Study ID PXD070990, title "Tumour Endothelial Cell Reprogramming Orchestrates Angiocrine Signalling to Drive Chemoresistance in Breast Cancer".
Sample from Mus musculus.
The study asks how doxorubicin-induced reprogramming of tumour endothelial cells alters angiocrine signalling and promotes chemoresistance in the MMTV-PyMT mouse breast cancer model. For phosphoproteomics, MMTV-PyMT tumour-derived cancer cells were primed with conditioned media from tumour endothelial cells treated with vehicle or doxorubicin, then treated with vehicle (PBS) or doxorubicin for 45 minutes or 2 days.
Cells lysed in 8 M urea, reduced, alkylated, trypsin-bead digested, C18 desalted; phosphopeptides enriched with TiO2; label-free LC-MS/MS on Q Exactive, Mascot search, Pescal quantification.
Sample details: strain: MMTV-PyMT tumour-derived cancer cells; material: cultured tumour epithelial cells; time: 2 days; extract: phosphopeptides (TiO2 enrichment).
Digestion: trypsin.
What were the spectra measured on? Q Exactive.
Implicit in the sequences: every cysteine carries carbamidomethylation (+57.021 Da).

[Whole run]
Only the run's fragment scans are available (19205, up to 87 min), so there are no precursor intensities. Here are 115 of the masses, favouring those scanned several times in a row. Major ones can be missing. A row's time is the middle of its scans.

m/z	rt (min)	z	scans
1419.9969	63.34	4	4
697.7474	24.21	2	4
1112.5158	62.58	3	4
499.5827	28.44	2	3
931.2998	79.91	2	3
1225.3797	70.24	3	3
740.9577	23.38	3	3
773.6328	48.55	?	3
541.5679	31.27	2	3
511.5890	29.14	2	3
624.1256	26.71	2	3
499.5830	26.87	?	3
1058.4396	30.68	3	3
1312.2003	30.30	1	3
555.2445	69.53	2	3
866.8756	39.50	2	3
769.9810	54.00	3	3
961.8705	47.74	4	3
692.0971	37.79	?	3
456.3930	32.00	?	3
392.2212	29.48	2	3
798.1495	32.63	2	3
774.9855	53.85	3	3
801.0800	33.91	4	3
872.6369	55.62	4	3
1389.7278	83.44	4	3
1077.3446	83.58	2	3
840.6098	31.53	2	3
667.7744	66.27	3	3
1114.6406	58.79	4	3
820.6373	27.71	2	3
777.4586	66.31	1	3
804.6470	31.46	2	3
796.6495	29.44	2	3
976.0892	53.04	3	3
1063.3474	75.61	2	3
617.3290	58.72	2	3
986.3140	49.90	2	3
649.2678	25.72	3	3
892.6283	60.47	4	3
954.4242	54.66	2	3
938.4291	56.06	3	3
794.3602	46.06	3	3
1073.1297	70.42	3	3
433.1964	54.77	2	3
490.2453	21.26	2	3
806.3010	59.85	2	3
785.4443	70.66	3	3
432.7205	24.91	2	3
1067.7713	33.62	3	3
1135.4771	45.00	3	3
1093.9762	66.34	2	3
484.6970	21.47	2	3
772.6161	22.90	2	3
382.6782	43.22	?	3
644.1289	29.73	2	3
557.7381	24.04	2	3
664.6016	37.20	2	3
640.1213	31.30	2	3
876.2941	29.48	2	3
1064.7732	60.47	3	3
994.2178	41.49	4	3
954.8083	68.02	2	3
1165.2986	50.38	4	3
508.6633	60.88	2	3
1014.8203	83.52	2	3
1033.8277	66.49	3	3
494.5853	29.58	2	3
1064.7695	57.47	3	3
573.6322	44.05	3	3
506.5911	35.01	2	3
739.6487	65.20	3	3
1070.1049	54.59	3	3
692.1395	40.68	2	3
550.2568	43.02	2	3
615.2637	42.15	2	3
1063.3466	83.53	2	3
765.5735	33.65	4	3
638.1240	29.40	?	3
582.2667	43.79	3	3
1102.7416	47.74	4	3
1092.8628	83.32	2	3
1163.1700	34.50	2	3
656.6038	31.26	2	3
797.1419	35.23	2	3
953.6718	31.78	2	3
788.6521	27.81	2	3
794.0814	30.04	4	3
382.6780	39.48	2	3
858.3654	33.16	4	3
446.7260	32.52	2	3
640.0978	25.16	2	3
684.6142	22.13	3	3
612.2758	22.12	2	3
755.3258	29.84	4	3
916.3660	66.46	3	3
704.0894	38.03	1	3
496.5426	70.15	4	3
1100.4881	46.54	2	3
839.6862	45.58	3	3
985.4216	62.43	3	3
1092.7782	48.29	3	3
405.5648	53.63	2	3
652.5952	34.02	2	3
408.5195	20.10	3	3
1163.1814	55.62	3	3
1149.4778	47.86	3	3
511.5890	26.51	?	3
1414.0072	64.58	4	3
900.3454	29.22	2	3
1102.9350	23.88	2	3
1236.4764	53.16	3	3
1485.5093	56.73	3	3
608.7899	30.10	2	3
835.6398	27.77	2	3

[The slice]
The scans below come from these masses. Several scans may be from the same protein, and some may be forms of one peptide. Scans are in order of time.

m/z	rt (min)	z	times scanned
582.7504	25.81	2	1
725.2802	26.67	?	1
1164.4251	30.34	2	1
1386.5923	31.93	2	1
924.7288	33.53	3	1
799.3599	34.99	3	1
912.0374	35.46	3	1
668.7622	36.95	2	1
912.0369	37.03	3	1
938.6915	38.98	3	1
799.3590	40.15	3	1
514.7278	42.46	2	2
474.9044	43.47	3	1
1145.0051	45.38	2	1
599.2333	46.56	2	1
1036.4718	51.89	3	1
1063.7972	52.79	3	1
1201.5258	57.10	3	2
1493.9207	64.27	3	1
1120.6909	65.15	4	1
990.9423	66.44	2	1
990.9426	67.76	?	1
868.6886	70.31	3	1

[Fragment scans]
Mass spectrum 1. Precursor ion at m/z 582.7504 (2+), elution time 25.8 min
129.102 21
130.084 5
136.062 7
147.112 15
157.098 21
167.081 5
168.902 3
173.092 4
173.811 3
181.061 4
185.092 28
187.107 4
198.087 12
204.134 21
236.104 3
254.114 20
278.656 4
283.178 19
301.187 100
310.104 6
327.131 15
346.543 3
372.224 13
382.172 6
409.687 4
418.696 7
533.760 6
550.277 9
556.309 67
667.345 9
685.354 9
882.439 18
Interpreted peaks: y1 (147.112) | y2 (204.134) | y3 (301.187) | y4 (372.224) | y6 (556.309) | y6²⁺ (278.656) | y7 (685.354) | b2 (185.092) | y1-H2O (129.102) | y1-NH3 (130.084) | y2-NH3 (187.107) | y3-H2O (283.178) | y7-H2O (667.345) | y9-H3PO4 (882.439) | b2-H2O (167.081) | b3-H3PO4 (254.114) | b4-H3PO4 (382.172) | a2 (157.098) | precursor-H3PO4²⁺ (533.760)
Shortlist:
* SPS(ph)QEPSAPGK - highly likely
Protein: Eukaryotic translation initiation factor 3 subunit B (Eif3b, Q8JZQ9)

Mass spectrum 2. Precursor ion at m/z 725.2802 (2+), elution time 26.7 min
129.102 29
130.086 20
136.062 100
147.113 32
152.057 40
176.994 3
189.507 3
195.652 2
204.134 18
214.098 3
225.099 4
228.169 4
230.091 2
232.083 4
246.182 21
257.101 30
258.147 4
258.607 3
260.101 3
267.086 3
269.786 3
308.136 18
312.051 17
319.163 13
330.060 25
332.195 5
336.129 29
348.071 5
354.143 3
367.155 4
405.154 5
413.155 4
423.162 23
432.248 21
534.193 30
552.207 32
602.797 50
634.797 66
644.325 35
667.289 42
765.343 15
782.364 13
Interpreted peaks: y1 (147.113) | y2 (246.182) | y4 (432.248) | y6 (644.325) | b3 (336.129) | b4 (423.162) | b5 (552.207) | y1-H2O (129.102) | y1-NH3 (130.086) | y2-H2O (228.169) | b4-H2O (405.154) | b5-H2O (534.193) | a3 (308.136) | internal-HSE (354.143)
Shortlist:
* (pyro)-QSHSESS(ph)PDGEVK - more likely than not
* (pyro)-QSHSES(ph)SPDGEVK - less likely
Protein: Serine/arginine repetitive matrix protein 2 (Srrm2, Q8BTI8)

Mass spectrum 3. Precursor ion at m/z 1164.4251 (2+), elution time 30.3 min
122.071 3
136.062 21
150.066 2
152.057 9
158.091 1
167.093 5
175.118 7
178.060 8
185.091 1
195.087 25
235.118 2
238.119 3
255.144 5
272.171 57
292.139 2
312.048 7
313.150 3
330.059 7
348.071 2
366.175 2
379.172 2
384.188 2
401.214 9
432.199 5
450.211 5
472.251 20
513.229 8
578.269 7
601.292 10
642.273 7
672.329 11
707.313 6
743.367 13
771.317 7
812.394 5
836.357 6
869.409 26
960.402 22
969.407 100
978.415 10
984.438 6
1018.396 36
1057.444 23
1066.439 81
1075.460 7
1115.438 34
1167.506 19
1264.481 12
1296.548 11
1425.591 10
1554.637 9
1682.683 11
Interpreted peaks: y1 (175.118) | y2 (272.171) | y3 (401.214) | y4 (472.251) | y5 (601.292) | y6 (672.329) | y7 (743.367) | b2 (195.087) | b3 (292.139) | b4 (379.172) | b5 (450.211) | b7 (578.269) | b8 (707.313) | b9 (836.357) | y1-NH3 (158.091) | y2-NH3 (255.144) | y3-NH3 (384.188) | y8-H3PO4 (812.394) | y9-H3PO4 (869.409) | y10-H3PO4 (984.438) | y21-H3PO4²⁺ (1018.396) | b5-H2O (432.199) | a2 (167.093) | precursor-H3PO4²⁺ (1115.438) | internal-PS (185.091) | internal-HP (235.118) | internal-PSAG (313.150) | internal-PSAGAE (513.229)
Shortlist:
* GHPSAGAEEEGGS(ph)DGS(ph)AAEAEPR - almost certain
Protein: Eukaryotic translation initiation factor 3 subunit B (Eif3b, Q8JZQ9)

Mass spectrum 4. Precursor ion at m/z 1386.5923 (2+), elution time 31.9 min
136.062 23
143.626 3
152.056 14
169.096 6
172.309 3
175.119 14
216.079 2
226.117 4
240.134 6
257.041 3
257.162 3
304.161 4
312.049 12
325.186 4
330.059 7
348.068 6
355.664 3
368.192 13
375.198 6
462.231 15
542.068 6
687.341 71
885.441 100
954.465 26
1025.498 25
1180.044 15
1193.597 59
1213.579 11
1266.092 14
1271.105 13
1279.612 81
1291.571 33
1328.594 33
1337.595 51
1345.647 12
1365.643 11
Interpreted peaks: y1 (175.119) | y2 (304.161) | y3 (375.198) | y4 (462.231) | y6 (687.341) | y8 (885.441) | y12 (1291.571) | b12 (1213.579) | y9-H3PO4 (954.465) | y10-H3PO4 (1025.498) | y12-H3PO4 (1193.597) | precursor-H3PO4²⁺ (1337.595) | internal-PA (169.096) | internal-PQ (226.117) | internal-PAA (240.134) | internal-PAAQ (368.192)
Shortlist:
* AKPAAQSEEETATS(ph)PAAS(ph)PTPQSAER - highly likely
Protein: Eukaryotic translation initiation factor 3 subunit B (Eif3b, Q8JZQ9)

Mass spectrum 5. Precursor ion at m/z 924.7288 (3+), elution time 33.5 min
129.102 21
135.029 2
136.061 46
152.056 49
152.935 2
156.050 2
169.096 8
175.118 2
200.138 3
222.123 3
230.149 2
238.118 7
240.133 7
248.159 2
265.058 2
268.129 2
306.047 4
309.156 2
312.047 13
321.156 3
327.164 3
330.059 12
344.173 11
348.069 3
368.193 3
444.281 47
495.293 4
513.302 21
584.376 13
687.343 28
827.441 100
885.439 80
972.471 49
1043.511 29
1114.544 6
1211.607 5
Interpreted peaks: y1 (175.118) | y6 (687.343) | y6²⁺ (344.173) | y8 (885.439) | y9 (972.471) | y10 (1043.511) | y11 (1114.544) | y12 (1211.607) | b2 (200.138) | internal-PAA (240.133) | internal-TPQ-H2O (309.156) | internal-TPQ (327.164) | internal-PAAQ (368.193)
Shortlist:
* AKPAAQS(ph)EEETATS(ph)PAASPTPQSAER - about even
* AKPAAQSEEETAT(ph)S(ph)PAASPTPQSAER - less likely
* AKPAAQSEEET(ph)ATS(ph)PAASPTPQSAER - less likely
* AKPAAQS(ph)EEETAT(ph)SPAASPTPQSAER - less likely
Protein: Eukaryotic translation initiation factor 3 subunit B (Eif3b, Q8JZQ9)

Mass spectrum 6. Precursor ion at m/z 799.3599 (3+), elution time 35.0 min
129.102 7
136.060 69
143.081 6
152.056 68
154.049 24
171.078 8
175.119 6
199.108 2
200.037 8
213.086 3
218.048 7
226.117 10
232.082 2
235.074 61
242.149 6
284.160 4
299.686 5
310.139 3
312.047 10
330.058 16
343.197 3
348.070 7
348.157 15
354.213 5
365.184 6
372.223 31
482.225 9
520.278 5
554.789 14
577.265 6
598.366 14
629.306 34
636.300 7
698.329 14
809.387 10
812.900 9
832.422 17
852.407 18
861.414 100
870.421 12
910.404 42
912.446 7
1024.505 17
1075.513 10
Interpreted peaks: y3 (372.223) | y5 (629.306) | y16²⁺ (910.404) | b2 (235.074) | b3 (348.157) | b5 (577.265) | y1-H2O (129.102) | y3-H2O (354.213) | y6-H3PO4 (698.329) | y16-H3PO4²⁺ (861.414) | b2-CH4SO (171.078) | b3-CH4SO (284.160) | internal-TP (199.108) | internal-PD (213.086) | internal-PQ (226.117) | internal-LQ (242.149) | internal-PPD (310.139) | internal-LQT (343.197)
Shortlist:
* SM(ox)LQTPPDQNLSGSKS(ph)PCPQK - highly likely
Protein: Serine/arginine repetitive matrix protein 2 (Srrm2, Q8BTI8)

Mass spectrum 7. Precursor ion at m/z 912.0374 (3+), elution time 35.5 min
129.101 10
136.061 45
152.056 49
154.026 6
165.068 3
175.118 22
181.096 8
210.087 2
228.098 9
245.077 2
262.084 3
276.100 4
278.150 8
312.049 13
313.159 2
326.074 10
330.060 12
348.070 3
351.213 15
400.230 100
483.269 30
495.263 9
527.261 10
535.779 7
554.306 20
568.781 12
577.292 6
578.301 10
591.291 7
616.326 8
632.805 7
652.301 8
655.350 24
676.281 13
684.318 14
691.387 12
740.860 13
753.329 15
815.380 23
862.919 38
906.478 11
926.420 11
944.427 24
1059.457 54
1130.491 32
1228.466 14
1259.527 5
Interpreted peaks: y1 (175.118) | y3 (400.230) | y6 (753.329) | y10 (1228.466) | b3 (326.074) | b6 (676.281) | y4-H3PO4 (483.269) | y5-H3PO4 (554.306) | y6-H3PO4 (655.350) | y7-H3PO4 (815.380) | y8-H3PO4 (944.427) | y9-H3PO4 (1059.457) | y10-H3PO4 (1130.491) | b3-H3PO4 (228.098) | b6-H3PO4 (578.301) | internal-DE (245.077) | internal-NM(ox) (262.084) | internal-M(ox)Q (276.100) | internal-PPR (351.213) | internal-PRPGS (495.263)
Shortlist:
* SGT(ph)PPRPGSVTNM(ox)QADECTAT(ph)PQR - more likely than not
* S(ph)GTPPRPGSVTNM(ox)QADECTAT(ph)PQR - less likely
Protein: Serine/arginine repetitive matrix protein 2 (Srrm2, Q8BTI8)

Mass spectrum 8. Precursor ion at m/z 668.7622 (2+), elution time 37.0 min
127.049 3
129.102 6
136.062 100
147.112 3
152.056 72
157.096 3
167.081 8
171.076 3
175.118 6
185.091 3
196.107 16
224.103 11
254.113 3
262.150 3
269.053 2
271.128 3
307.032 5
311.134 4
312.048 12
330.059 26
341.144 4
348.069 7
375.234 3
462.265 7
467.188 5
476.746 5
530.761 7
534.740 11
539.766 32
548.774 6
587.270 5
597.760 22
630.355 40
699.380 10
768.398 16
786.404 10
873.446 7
Interpreted peaks: y1 (175.118) | y2 (262.150) | y3 (375.234) | y4 (462.265) | y6 (630.355) | y10²⁺ (534.740) | b2 (269.053) | y7-H3PO4 (699.380) | y8-H3PO4 (786.404) | y9-H3PO4 (873.446) | b2-H3PO4 (171.076)
Shortlist:
* TS(ph)PSSS(ph)PASLSR - highly likely
* T(ph)SPSSS(ph)PASLSR - less likely
Protein: Choline-phosphate cytidylyltransferase A (Pcyt1a, P49586)

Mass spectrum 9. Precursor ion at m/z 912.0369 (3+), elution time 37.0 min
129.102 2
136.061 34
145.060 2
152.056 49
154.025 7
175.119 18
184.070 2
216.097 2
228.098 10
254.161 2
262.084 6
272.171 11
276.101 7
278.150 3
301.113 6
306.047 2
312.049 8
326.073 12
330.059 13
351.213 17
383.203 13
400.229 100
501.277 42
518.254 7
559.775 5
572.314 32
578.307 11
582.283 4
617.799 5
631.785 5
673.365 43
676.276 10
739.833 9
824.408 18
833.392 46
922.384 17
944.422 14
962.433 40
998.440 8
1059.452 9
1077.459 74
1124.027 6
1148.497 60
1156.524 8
Interpreted peaks: y1 (175.119) | y3 (400.229) | y4 (501.277) | y5 (572.314) | y6 (673.365) | y7 (833.392) | y8 (962.433) | y9 (1077.459) | y10 (1148.497) | b2 (145.060) | b3 (326.073) | b6 (676.276) | y3-NH3 (383.203) | y5-NH3²⁺ (278.150) | y8-H2O (944.422) | y9-H2O (1059.452) | b3-H3PO4 (228.098) | b6-H3PO4 (578.307) | b10-H3PO4 (998.440) | internal-TN (216.097) | internal-PR (254.161) | internal-NM(ox) (262.084) | internal-M(ox)Q (276.101) | internal-PPR (351.213)
Shortlist:
* SGT(ph)PPRPGS(ph)VTNM(ox)QADECTATPQR - more likely than not
* SGT(ph)PPRPGSVT(ph)NM(ox)QADECTATPQR - less likely
* S(ph)GTPPRPGS(ph)VTNM(ox)QADECTATPQR - less likely
Protein: Serine/arginine repetitive matrix protein 2 (Srrm2, Q8BTI8)

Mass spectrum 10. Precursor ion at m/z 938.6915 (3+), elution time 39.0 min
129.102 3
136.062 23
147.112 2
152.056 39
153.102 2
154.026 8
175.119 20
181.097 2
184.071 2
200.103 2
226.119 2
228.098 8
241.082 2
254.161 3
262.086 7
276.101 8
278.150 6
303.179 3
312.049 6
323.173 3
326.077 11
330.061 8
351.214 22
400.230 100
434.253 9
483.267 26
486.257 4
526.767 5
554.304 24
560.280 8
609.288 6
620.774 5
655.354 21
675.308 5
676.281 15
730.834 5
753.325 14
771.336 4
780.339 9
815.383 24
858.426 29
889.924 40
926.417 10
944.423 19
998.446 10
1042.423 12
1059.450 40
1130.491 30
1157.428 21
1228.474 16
Interpreted peaks: y1 (175.119) | y2 (303.179) | y3 (400.230) | y6 (753.325) | y8 (1042.423) | y9 (1157.428) | y10 (1228.474) | b3 (326.077) | b6 (676.281) | y4-H3PO4 (483.267) | y5-H3PO4 (554.304) | y6-H3PO4 (655.354) | y7-H3PO4 (815.383) | y8-H3PO4 (944.423) | y9-H3PO4 (1059.450) | y10-H3PO4 (1130.491) | b3-H3PO4 (228.098) | b10-H3PO4 (998.446) | b15-H3PO4²⁺ (780.339) | internal-QA (200.103) | internal-PQ (226.119) | internal-PR (254.161) | internal-NM(ox) (262.086) | internal-M(ox)Q (276.101) | internal-PPR (351.214)
Shortlist:
* SGT(ph)PPRPGS(ph)VTNM(ox)QADECTAT(ph)PQR - more likely than not
* S(ph)GTPPRPGS(ph)VTNM(ox)QADECTAT(ph)PQR - less likely
* SGT(ph)PPRPGSVT(ph)NM(ox)QADECTAT(ph)PQR - less likely
Protein: Serine/arginine repetitive matrix protein 2 (Srrm2, Q8BTI8)

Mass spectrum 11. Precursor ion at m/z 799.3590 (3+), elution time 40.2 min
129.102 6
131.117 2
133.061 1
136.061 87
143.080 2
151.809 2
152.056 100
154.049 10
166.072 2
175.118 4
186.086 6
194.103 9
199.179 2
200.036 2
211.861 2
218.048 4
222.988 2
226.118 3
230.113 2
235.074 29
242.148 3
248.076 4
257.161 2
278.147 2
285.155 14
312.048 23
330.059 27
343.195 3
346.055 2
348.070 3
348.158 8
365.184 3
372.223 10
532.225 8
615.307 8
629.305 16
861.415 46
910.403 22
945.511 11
The same precursor as scan 6, but 5 min later. Shared peaks include that scan's b2, b3, y3, y5 and y16²⁺.
Interpreted peaks: y3 (372.223) | y5 (629.305) | y16²⁺ (910.403) | b2 (235.074) | b3 (348.158) | y1-H2O (129.102) | y2-H2O (257.161) | y16-H3PO4²⁺ (861.415) | internal-LQT (343.195)
Shortlist:
* SM(ox)LQTPPDQNLSGSKS(ph)PCPQK - about even
* SM(ox)LQTPPDQNLSGS(ph)KSPCPQK - less likely
* SM(ox)LQTPPDQNLS(ph)GSKSPCPQK - less likely
Protein: Serine/arginine repetitive matrix protein 2 (Srrm2, Q8BTI8)

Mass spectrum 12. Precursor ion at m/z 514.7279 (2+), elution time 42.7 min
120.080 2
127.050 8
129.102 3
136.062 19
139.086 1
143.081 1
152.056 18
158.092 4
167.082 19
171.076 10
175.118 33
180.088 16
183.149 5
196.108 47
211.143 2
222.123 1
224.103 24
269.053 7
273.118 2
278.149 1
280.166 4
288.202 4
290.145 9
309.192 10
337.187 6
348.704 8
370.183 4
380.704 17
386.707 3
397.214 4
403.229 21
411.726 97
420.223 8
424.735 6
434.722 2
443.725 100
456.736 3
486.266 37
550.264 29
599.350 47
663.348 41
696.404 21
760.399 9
Interpreted peaks: y1 (175.118) | y2 (290.145) | y3 (403.229) | y4 (550.264) | y5 (663.348) | y6 (760.399) | y6²⁺ (380.704) | b2 (269.053) | y1-NH3 (158.092) | y2-NH3 (273.118) | y4-CH4SO (486.266) | y5-CH4SO (599.350) | y6-CH4SO (696.404) | y6-CH4SO²⁺ (348.704) | b2-H3PO4 (171.076)
Shortlist:
* TS(ph)PLM(ox)LDR - more likely than not
* T(ph)SPLM(ox)LDR - less likely
Protein: Serine/arginine repetitive matrix protein 2 (Srrm2, Q8BTI8)

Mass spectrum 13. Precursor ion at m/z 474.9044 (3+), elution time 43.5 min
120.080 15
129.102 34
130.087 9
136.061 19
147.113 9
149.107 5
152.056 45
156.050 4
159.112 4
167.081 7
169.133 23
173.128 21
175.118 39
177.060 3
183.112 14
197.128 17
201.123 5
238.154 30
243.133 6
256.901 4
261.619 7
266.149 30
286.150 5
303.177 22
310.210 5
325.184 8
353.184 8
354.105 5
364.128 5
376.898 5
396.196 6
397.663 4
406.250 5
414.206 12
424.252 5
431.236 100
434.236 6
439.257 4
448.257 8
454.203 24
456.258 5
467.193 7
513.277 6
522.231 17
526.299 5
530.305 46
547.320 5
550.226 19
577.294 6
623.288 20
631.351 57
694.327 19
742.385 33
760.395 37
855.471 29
Interpreted peaks: y1 (175.118) | y2 (303.177) | y3 (431.236) | y4 (530.305) | y5 (631.351) | y6 (760.395) | b3 (354.105) | b5 (550.226) | y2-NH3 (286.150) | y3-NH3 (414.206) | y4-NH3 (513.277) | y6-H2O (742.385) | y7-H2O (855.471) | y9-H2O²⁺ (526.299) | b4-H3PO4 (353.184) | a2 (159.112) | a5 (522.231) | internal-PV-CO (169.133) | internal-TV-CO (173.128) | internal-TV-H2O (183.112) | internal-PV (197.128) | internal-TV (201.123) | internal-LE (243.133) | internal-PVL (310.210) | internal-S(ph)PV (364.128) | internal-PVLE (439.257)
Shortlist:
* VSS(ph)PVLETVQQR - more likely than not
* VS(ph)SPVLETVQQR - less likely
Protein: Serine/arginine repetitive matrix protein 2 (Srrm2, Q8BTI8)

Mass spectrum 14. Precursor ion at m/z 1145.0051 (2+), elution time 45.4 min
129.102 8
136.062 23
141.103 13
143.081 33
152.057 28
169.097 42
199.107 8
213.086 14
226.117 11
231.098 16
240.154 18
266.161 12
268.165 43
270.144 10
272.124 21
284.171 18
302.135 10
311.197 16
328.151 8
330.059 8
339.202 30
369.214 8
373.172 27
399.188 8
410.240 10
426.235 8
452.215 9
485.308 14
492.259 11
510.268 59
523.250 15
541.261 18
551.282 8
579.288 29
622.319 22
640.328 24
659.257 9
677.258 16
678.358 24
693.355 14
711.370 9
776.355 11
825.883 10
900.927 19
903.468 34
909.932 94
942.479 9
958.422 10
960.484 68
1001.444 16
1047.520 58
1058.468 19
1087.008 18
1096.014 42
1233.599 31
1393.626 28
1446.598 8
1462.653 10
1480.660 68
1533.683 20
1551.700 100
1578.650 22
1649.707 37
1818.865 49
Interpreted peaks: y2 (284.171) | y4 (510.268) | y5 (677.258) | y8 (1001.444) | y9 (1058.468) | y13 (1578.650) | b2 (143.081) | b3 (272.124) | b4 (373.172) | b6 (541.261) | b7 (640.328) | b8 (711.370) | b10 (958.422) | y1-H2O (129.102) | y2-H2O (266.161) | y4-H2O (492.259) | y5-H3PO4 (579.288) | y5-H2O (659.257) | y6-H3PO4 (678.358) | y8-H3PO4 (903.468) | y9-H3PO4 (960.484) | y10-H3PO4 (1047.520) | y11-H3PO4 (1233.599) | y12-H3PO4 (1393.626) | y13-H3PO4 (1480.660) | y14-H3PO4 (1551.700) | y14-H3PO4²⁺ (776.355) | y15-H3PO4²⁺ (825.883) | y17-H3PO4 (1818.865) | y17-H3PO4²⁺ (909.932) | b5-H2O (452.215) | b6-H2O (523.250) | b7-H2O (622.319) | b8-H2O (693.355) | precursor-H3PO4²⁺ (1096.014) | internal-PA-CO (141.103) | internal-PA (169.097) | internal-TP (199.107) | internal-ET-H2O (213.086) | internal-PQ (226.117) | internal-ET (231.098) | internal-PAV (268.165) | internal-TPA (270.144) | internal-AET (302.135) | internal-ETP (328.151) | internal-PAVA (339.202) | internal-TPAV (369.214) | internal-AETP (399.188) | internal-PAVAS (426.235)
Shortlist:
* AAETPAVASCWSGPQVS(ph)PEHK - almost certain
Protein: Serine/arginine repetitive matrix protein 2 (Srrm2, Q8BTI8)

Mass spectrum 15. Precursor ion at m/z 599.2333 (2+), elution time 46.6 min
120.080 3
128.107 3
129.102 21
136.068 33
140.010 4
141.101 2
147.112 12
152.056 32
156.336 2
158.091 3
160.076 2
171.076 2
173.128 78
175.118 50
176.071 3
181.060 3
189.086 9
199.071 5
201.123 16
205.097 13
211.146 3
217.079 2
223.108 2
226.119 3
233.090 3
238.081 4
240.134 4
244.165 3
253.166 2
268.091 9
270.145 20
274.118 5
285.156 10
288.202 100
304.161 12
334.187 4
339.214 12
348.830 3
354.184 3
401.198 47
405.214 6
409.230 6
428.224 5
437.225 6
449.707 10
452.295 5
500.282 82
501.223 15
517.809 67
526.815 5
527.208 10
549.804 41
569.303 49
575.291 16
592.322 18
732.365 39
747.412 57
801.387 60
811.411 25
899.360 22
Interpreted peaks: y1 (175.118) | y2 (304.161) | y4 (500.282) | b2 (201.123) | y1-NH3 (158.091) | y5-H3PO4 (569.303) | y5-H3PO4²⁺ (285.156) | y6-H3PO4 (732.365) | y7-H3PO4 (899.360) | b3-H3PO4 (270.145) | a2 (173.128)
Shortlist:
* SLS(ph)YS(ph)PVER - almost certain
Protein: Serine/arginine repetitive matrix protein 2 (Srrm2, Q8BTI8)

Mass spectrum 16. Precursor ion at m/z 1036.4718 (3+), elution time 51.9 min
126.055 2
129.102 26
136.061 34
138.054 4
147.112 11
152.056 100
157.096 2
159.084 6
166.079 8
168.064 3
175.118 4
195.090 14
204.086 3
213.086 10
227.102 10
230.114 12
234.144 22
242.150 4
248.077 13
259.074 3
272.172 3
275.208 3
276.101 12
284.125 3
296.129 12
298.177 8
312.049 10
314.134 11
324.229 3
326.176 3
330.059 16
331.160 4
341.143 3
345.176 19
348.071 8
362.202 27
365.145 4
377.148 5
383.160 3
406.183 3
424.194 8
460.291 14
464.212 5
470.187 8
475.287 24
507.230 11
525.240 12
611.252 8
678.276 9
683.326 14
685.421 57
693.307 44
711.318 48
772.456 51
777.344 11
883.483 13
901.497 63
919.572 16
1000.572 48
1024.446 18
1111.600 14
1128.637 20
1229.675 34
Interpreted peaks: y1 (147.112) | y2 (234.144) | y3 (362.202) | y4 (475.287) | y6 (685.421) | y7 (772.456) | y8 (901.497) | y9 (1000.572) | y10 (1128.637) | y11 (1229.675) | b2 (195.090) | b4 (424.194) | b5 (525.240) | b6 (711.318) | b9 (1024.446) | y1-H2O (129.102) | y3-NH3 (345.176) | y8-H2O (883.483) | y10-NH3 (1111.600) | b4-H2O (406.183) | b4-NH3²⁺ (204.086) | b5-H2O (507.230) | b6-H2O (693.307) | a6 (683.326) | internal-PD (213.086) | internal-PE (227.102) | internal-TQ (230.114) | internal-LQ (242.150) | internal-M(ox)Q (276.101) | internal-SPL (298.177) | internal-PDT (314.134) | internal-PLL (324.229) | internal-TQT (331.160) | internal-M(ox)QT (377.148)
Shortlist:
* GHTQTWPDTSS(ph)PEVM(ox)QTQVESPLLQSK - more likely than not
* GHTQTWPDTS(ph)SPEVM(ox)QTQVESPLLQSK - less likely
Protein: Serine/arginine repetitive matrix protein 2 (Srrm2, Q8BTI8)

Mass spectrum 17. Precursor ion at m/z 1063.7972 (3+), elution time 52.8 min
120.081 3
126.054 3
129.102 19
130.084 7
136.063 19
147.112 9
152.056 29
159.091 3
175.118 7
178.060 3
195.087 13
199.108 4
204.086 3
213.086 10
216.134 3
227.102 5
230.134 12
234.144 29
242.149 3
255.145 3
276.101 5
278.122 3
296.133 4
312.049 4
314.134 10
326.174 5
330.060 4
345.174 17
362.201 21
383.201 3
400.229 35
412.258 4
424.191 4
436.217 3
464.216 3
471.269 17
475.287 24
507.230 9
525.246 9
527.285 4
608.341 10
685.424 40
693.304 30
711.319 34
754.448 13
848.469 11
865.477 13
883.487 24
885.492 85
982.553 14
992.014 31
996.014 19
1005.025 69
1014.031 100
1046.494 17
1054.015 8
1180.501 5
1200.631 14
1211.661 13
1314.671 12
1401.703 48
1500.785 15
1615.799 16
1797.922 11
Interpreted peaks: y1 (147.112) | y2 (234.144) | y3 (362.201) | y4 (475.287) | y6 (685.424) | b2 (195.087) | b3 (296.133) | b4 (424.191) | b5 (525.246) | b6 (711.319) | y1-H2O (129.102) | y1-NH3 (130.084) | y2-H2O (216.134) | y3-NH3 (345.174) | y7-H3PO4 (754.448) | y8-H3PO4 (883.487) | y9-H3PO4 (982.553) | y11-H3PO4 (1211.661) | b3-H2O (278.122) | b4-NH3²⁺ (204.086) | b5-H2O (507.230) | b6-H2O (693.304) | b11-H3PO4 (1180.501) | internal-PDT (314.134) | W immonium (159.091)
Shortlist:
* GHTQTWPDTSS(ph)PEVM(ox)QTQVES(ph)PLLQSK picked at isotope +2 - more likely than not
* GHTQTWPDTS(ph)SPEVM(ox)QTQVES(ph)PLLQSK picked at isotope +2 - less likely
* GHTQTWPDT(ph)SSPEVM(ox)QTQVES(ph)PLLQSK picked at isotope +2 - less likely
Protein: Serine/arginine repetitive matrix protein 2 (Srrm2, Q8BTI8)

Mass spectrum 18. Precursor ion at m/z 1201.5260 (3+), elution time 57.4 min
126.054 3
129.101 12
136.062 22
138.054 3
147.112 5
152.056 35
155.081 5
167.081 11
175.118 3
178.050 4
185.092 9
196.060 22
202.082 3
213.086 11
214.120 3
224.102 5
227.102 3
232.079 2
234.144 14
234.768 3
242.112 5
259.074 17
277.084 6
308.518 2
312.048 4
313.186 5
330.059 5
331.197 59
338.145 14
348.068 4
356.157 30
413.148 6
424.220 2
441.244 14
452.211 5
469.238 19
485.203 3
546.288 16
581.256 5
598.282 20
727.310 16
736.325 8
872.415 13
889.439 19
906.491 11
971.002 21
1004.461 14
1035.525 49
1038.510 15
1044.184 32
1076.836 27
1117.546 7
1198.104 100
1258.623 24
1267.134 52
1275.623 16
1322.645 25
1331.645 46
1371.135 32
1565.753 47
Interpreted peaks: y1 (147.112) | y2 (234.144) | y3 (331.197) | y5 (546.288) | y8 (889.439) | y9 (1004.461) | y10 (1117.546) | y12 (1275.623) | y18²⁺ (971.002) | y19²⁺ (1035.525) | y22²⁺ (1198.104) | b2 (277.084) | y1-H2O (129.101) | y3-H2O (313.186) | y4-H2O (441.244) | y8-NH3 (872.415) | b2-CH4SO (213.086) | b2-H2O (259.074) | b4-H2O (413.148) | b7-H2O (727.310) | internal-PG (155.081) | internal-PS-H2O (167.081) | internal-PS (185.092) | internal-SN (202.082) | internal-PGS-H2O (224.102) | internal-PE (227.102) | internal-PGS (242.112) | internal-PGSN (356.157) | internal-PGSNI (469.238) | internal-PGSNIE (598.282)
Shortlist:
* EM(ox)PGSNIES(ph)S(ph)PEVEERPAVLSALDQSQSQPSK - about even
* EM(ox)PGS(ph)NIESS(ph)PEVEERPAVLSALDQSQSQPSK - less likely
* EM(ox)PGS(ph)NIES(ph)SPEVEERPAVLSALDQSQSQPSK - less likely
Protein: Serine/arginine repetitive matrix protein 2 (Srrm2, Q8BTI8)

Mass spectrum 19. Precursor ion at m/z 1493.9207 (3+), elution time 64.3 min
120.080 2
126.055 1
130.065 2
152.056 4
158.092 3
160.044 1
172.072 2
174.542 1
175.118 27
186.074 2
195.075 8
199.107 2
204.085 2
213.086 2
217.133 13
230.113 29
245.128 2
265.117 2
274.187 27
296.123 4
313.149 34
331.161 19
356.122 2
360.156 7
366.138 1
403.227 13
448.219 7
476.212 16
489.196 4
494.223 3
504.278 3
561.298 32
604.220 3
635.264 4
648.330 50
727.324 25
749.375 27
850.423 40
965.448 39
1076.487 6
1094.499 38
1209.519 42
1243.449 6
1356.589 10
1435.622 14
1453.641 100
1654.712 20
Interpreted peaks: y1 (175.118) | y2 (274.187) | y3 (403.227) | y4 (504.278) | y5 (561.298) | y6 (648.330) | y7 (749.375) | y8 (850.423) | y9 (965.448) | y10 (1094.499) | y11 (1209.519) | y12 (1356.589) | y13 (1453.641) | y13²⁺ (727.324) | y15 (1654.712) | b2 (230.113) | b3 (331.161) | b4 (494.223) | y1-NH3 (158.092) | y10-H2O (1076.487) | y13-H2O (1435.622) | b2-NH3 (213.086) | b3-H2O (313.149) | b4-H2O (476.212) | internal-NG (172.072) | internal-PT (199.107) | internal-PF-CO (217.133) | internal-PF (245.128) | internal-TY (265.117) | internal-PFD (360.156) | internal-PFDE (489.196) | internal-PFDED (604.220) | internal-PFSSTD (635.264) | F immonium (120.080)
Shortlist:
* TQTYPTDWS(ph)DDESNNPFSSTDANGDSNPFDEDTTSGTEVR - less likely
* TQTYPTDWSDDES(ph)NNPFSSTDANGDSNPFDEDTTSGTEVR - less likely
* TQTYPTDWSDDESNNPFS(ph)STDANGDSNPFDEDTTSGTEVR - less likely
* TQTYPTDWSDDESNNPFSS(ph)TDANGDSNPFDEDTTSGTEVR - less likely
Protein: Protein kinase C and casein kinase substrate in neurons protein 2 (Pacsin2, Q9WVE8), if the peptide is right

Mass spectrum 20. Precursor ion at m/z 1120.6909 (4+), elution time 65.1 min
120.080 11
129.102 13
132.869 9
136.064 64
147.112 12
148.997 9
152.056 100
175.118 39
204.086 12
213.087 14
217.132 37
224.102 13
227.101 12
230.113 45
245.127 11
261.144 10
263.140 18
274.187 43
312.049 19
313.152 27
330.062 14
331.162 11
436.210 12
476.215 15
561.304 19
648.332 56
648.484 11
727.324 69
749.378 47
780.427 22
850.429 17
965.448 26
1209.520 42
Interpreted peaks: y1 (175.118) | y2 (274.187) | y5 (561.304) | y6 (648.332) | y7 (749.378) | y8 (850.429) | y9 (965.448) | y11 (1209.520) | y13²⁺ (727.324) | b2 (230.113) | b3 (331.162) | b2-NH3 (213.087) | b3-H2O (313.152) | b4-H2O (476.215) | internal-PF-CO (217.132) | internal-PF (245.127) | F immonium (120.080)
Shortlist:
* TQTYPTDWS(ph)DDESNNPFSSTDANGDSNPFDEDTTSGTEVR - less likely
* TQTYPTDWSDDES(ph)NNPFSSTDANGDSNPFDEDTTSGTEVR - less likely
* TQTYPTDWSDDESNNPFS(ph)STDANGDSNPFDEDTTSGTEVR - less likely
* TQTYPTDWSDDESNNPFSS(ph)TDANGDSNPFDEDTTSGTEVR - less likely
Protein: Protein kinase C and casein kinase substrate in neurons protein 2 (Pacsin2, Q9WVE8), if the peptide is right

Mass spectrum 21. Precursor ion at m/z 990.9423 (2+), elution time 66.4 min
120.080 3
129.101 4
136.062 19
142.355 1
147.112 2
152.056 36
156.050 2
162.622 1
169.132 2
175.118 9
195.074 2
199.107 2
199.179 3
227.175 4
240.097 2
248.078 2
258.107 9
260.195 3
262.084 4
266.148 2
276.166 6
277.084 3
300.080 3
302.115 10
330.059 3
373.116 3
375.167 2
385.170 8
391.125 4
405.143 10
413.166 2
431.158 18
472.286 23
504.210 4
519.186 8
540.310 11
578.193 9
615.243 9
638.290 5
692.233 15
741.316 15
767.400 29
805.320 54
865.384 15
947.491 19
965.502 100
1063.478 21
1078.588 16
Interpreted peaks: y1 (175.118) | y2 (276.166) | y4 (472.286) | y7 (865.384) | y9 (1063.478) | b2 (302.115) | b3 (431.158) | b4 (578.193) | b5 (692.233) | b6 (805.320) | y7-H3PO4 (767.400) | y9-H3PO4 (965.502) | y10-H3PO4 (1078.588) | b6-CH4SO (741.316) | internal-PT (199.107) | internal-LL-CO (199.179) | internal-LL (227.175) | internal-QE-H2O (240.097) | internal-QE (258.107) | internal-M(ox)N (262.084) | internal-EM(ox) (277.084) | internal-EM(ox)N-H2O (373.116) | internal-M(ox)NL (375.167) | internal-EM(ox)N (391.125) | internal-QEM(ox) (405.143) | internal-EM(ox)NL (504.210) | internal-QEM(ox)N (519.186)
Shortlist:
* (ac)-MQEM(ox)NLLPTPES(ph)PVTR - almost certain
Protein: 26S proteasome regulatory subunit 6A (Psmc3, O88685)

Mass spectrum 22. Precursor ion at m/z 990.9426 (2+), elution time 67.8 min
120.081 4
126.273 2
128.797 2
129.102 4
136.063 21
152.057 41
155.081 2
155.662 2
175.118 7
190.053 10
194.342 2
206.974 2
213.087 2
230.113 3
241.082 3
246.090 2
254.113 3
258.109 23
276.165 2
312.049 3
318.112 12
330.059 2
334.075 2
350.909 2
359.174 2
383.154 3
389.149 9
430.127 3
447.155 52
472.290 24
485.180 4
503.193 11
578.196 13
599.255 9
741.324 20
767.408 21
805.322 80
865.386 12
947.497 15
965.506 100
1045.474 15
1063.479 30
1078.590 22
The same precursor as scan 21. A modification may sit on another residue here, which would move the fragments between the two sites. Shared peaks include that scan's b4, b6, y1, y2, y4, y7 and y9.
Interpreted peaks: y1 (175.118) | y2 (276.165) | y4 (472.290) | y7 (865.386) | y9 (1063.479) | b1 (190.053) | b2 (318.112) | b3 (447.155) | b4 (578.196) | b6 (805.322) | y7-H3PO4 (767.408) | y9-H3PO4 (965.506) | y9-H2O (1045.474) | y10-H3PO4 (1078.590) | b2-CH4SO (254.113) | b3-CH4SO (383.154) | b3-NH3 (430.127) | b6-CH4SO (741.324) | internal-QE-CO (230.113) | internal-MN (246.090) | internal-QE (258.109) | internal-MNL (359.174) | internal-QEM (389.149) | internal-QEMN (503.193)
Shortlist:
* (ac)-M(ox)QEMNLLPTPES(ph)PVTR - almost certain
Protein: 26S proteasome regulatory subunit 6A (Psmc3, O88685)

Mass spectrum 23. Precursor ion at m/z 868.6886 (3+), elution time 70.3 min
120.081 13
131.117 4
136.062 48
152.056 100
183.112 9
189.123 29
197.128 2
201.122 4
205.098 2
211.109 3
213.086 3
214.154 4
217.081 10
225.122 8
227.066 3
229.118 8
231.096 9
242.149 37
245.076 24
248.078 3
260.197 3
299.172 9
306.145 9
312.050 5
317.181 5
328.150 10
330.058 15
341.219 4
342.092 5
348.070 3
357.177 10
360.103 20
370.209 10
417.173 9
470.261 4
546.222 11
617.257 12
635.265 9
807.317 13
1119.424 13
Interpreted peaks: y2 (189.123) | y3 (317.181) | b2 (205.098) | b3 (306.145) | b6 (635.265) | b8 (807.317) | y3-H2O (299.172) | b4-H2O (417.173) | b5-H2O (546.222) | b6-H2O (617.257) | b12-H3PO4 (1119.424) | internal-IQV (341.219) | internal-DED-H2O (342.092) | internal-DLQ (357.177) | internal-DED (360.103) | internal-QIQ (370.209) | internal-DLQI (470.261) | F immonium (120.081)
Shortlist:
* FGTEEAGDGAS(ph)DLDEDEDLQIQVA - highly likely
Protein: Coiled-coil domain-containing protein 102A (Ccdc102a, Q3TMW1)

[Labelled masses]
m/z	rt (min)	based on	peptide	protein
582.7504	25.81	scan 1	SPS(ph)QEPSAPGK	Eif3b
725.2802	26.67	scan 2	(pyro)-QSHSESS(ph)PDGEVK (site uncertain)	Srrm2
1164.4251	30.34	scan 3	GHPSAGAEEEGGS(ph)DGS(ph)AAEAEPR	Eif3b
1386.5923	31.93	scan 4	AKPAAQSEEETATS(ph)PAAS(ph)PTPQSAER	Eif3b
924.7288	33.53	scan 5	AKPAAQS(ph)EEETATS(ph)PAASPTPQSAER (site uncertain)	Eif3b
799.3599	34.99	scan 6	SM(ox)LQTPPDQNLSGSKS(ph)PCPQK	Srrm2
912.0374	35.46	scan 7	SGT(ph)PPRPGSVTNM(ox)QADECTAT(ph)PQR (site uncertain)	Srrm2
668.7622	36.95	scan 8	TS(ph)PSSS(ph)PASLSR (site uncertain)	Pcyt1a
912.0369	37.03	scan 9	SGT(ph)PPRPGS(ph)VTNM(ox)QADECTATPQR (site uncertain)	Srrm2
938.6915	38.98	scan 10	SGT(ph)PPRPGS(ph)VTNM(ox)QADECTAT(ph)PQR (site uncertain)	Srrm2
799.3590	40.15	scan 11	SM(ox)LQTPPDQNLSGSKS(ph)PCPQK (site uncertain)	Srrm2
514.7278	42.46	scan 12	TS(ph)PLM(ox)LDR (site uncertain)	Srrm2
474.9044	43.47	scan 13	VSS(ph)PVLETVQQR (site uncertain)	Srrm2
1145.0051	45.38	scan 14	AAETPAVASCWSGPQVS(ph)PEHK	Srrm2
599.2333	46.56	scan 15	SLS(ph)YS(ph)PVER	Srrm2
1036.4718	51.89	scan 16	GHTQTWPDTSS(ph)PEVM(ox)QTQVESPLLQSK (site uncertain)	Srrm2
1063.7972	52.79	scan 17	GHTQTWPDTSS(ph)PEVM(ox)QTQVES(ph)PLLQSK picked at isotope +2 (site uncertain)	Srrm2
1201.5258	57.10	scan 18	EM(ox)PGSNIES(ph)S(ph)PEVEERPAVLSALDQSQSQPSK (site uncertain)	Srrm2
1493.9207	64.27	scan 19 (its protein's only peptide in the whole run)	TQTYPTDWS(ph)DDESNNPFSSTDANGDSNPFDEDTTSGTEVR (only a guess)	Pacsin2, if the peptide is right (rests on one peptide)
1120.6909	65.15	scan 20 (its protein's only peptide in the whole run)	TQTYPTDWS(ph)DDESNNPFSSTDANGDSNPFDEDTTSGTEVR (only a guess)	Pacsin2, if the peptide is right (rests on one peptide)
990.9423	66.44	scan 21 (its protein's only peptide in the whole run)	(ac)-MQEM(ox)NLLPTPES(ph)PVTR	Psmc3 (rests on one peptide)
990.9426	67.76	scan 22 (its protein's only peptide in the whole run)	(ac)-M(ox)QEMNLLPTPES(ph)PVTR	Psmc3 (rests on one peptide)
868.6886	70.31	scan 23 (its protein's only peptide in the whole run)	FGTEEAGDGAS(ph)DLDEDEDLQIQVA	Ccdc102a (rests on one peptide)

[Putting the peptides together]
- Scans 1, 3, 4 and 5: 3 peptides of Eukaryotic translation initiation factor 3 subunit B (Eif3b, Q8JZQ9). These scans cover residues 62-98 and 108-130 of its 803 residues.
- Scans 2, 6, 7, 9, 10, 11, 12, 13, 14, 15, 16, 17 and 18: 9 peptides of Serine/arginine repetitive matrix protein 2 (Srrm2, Q8BTI8). These scans cover residues 821-857, 969-989, 1028-1054, 1221-1273, 1358-1369, 2350-2357 and 2644-2652 of its 2703 residues.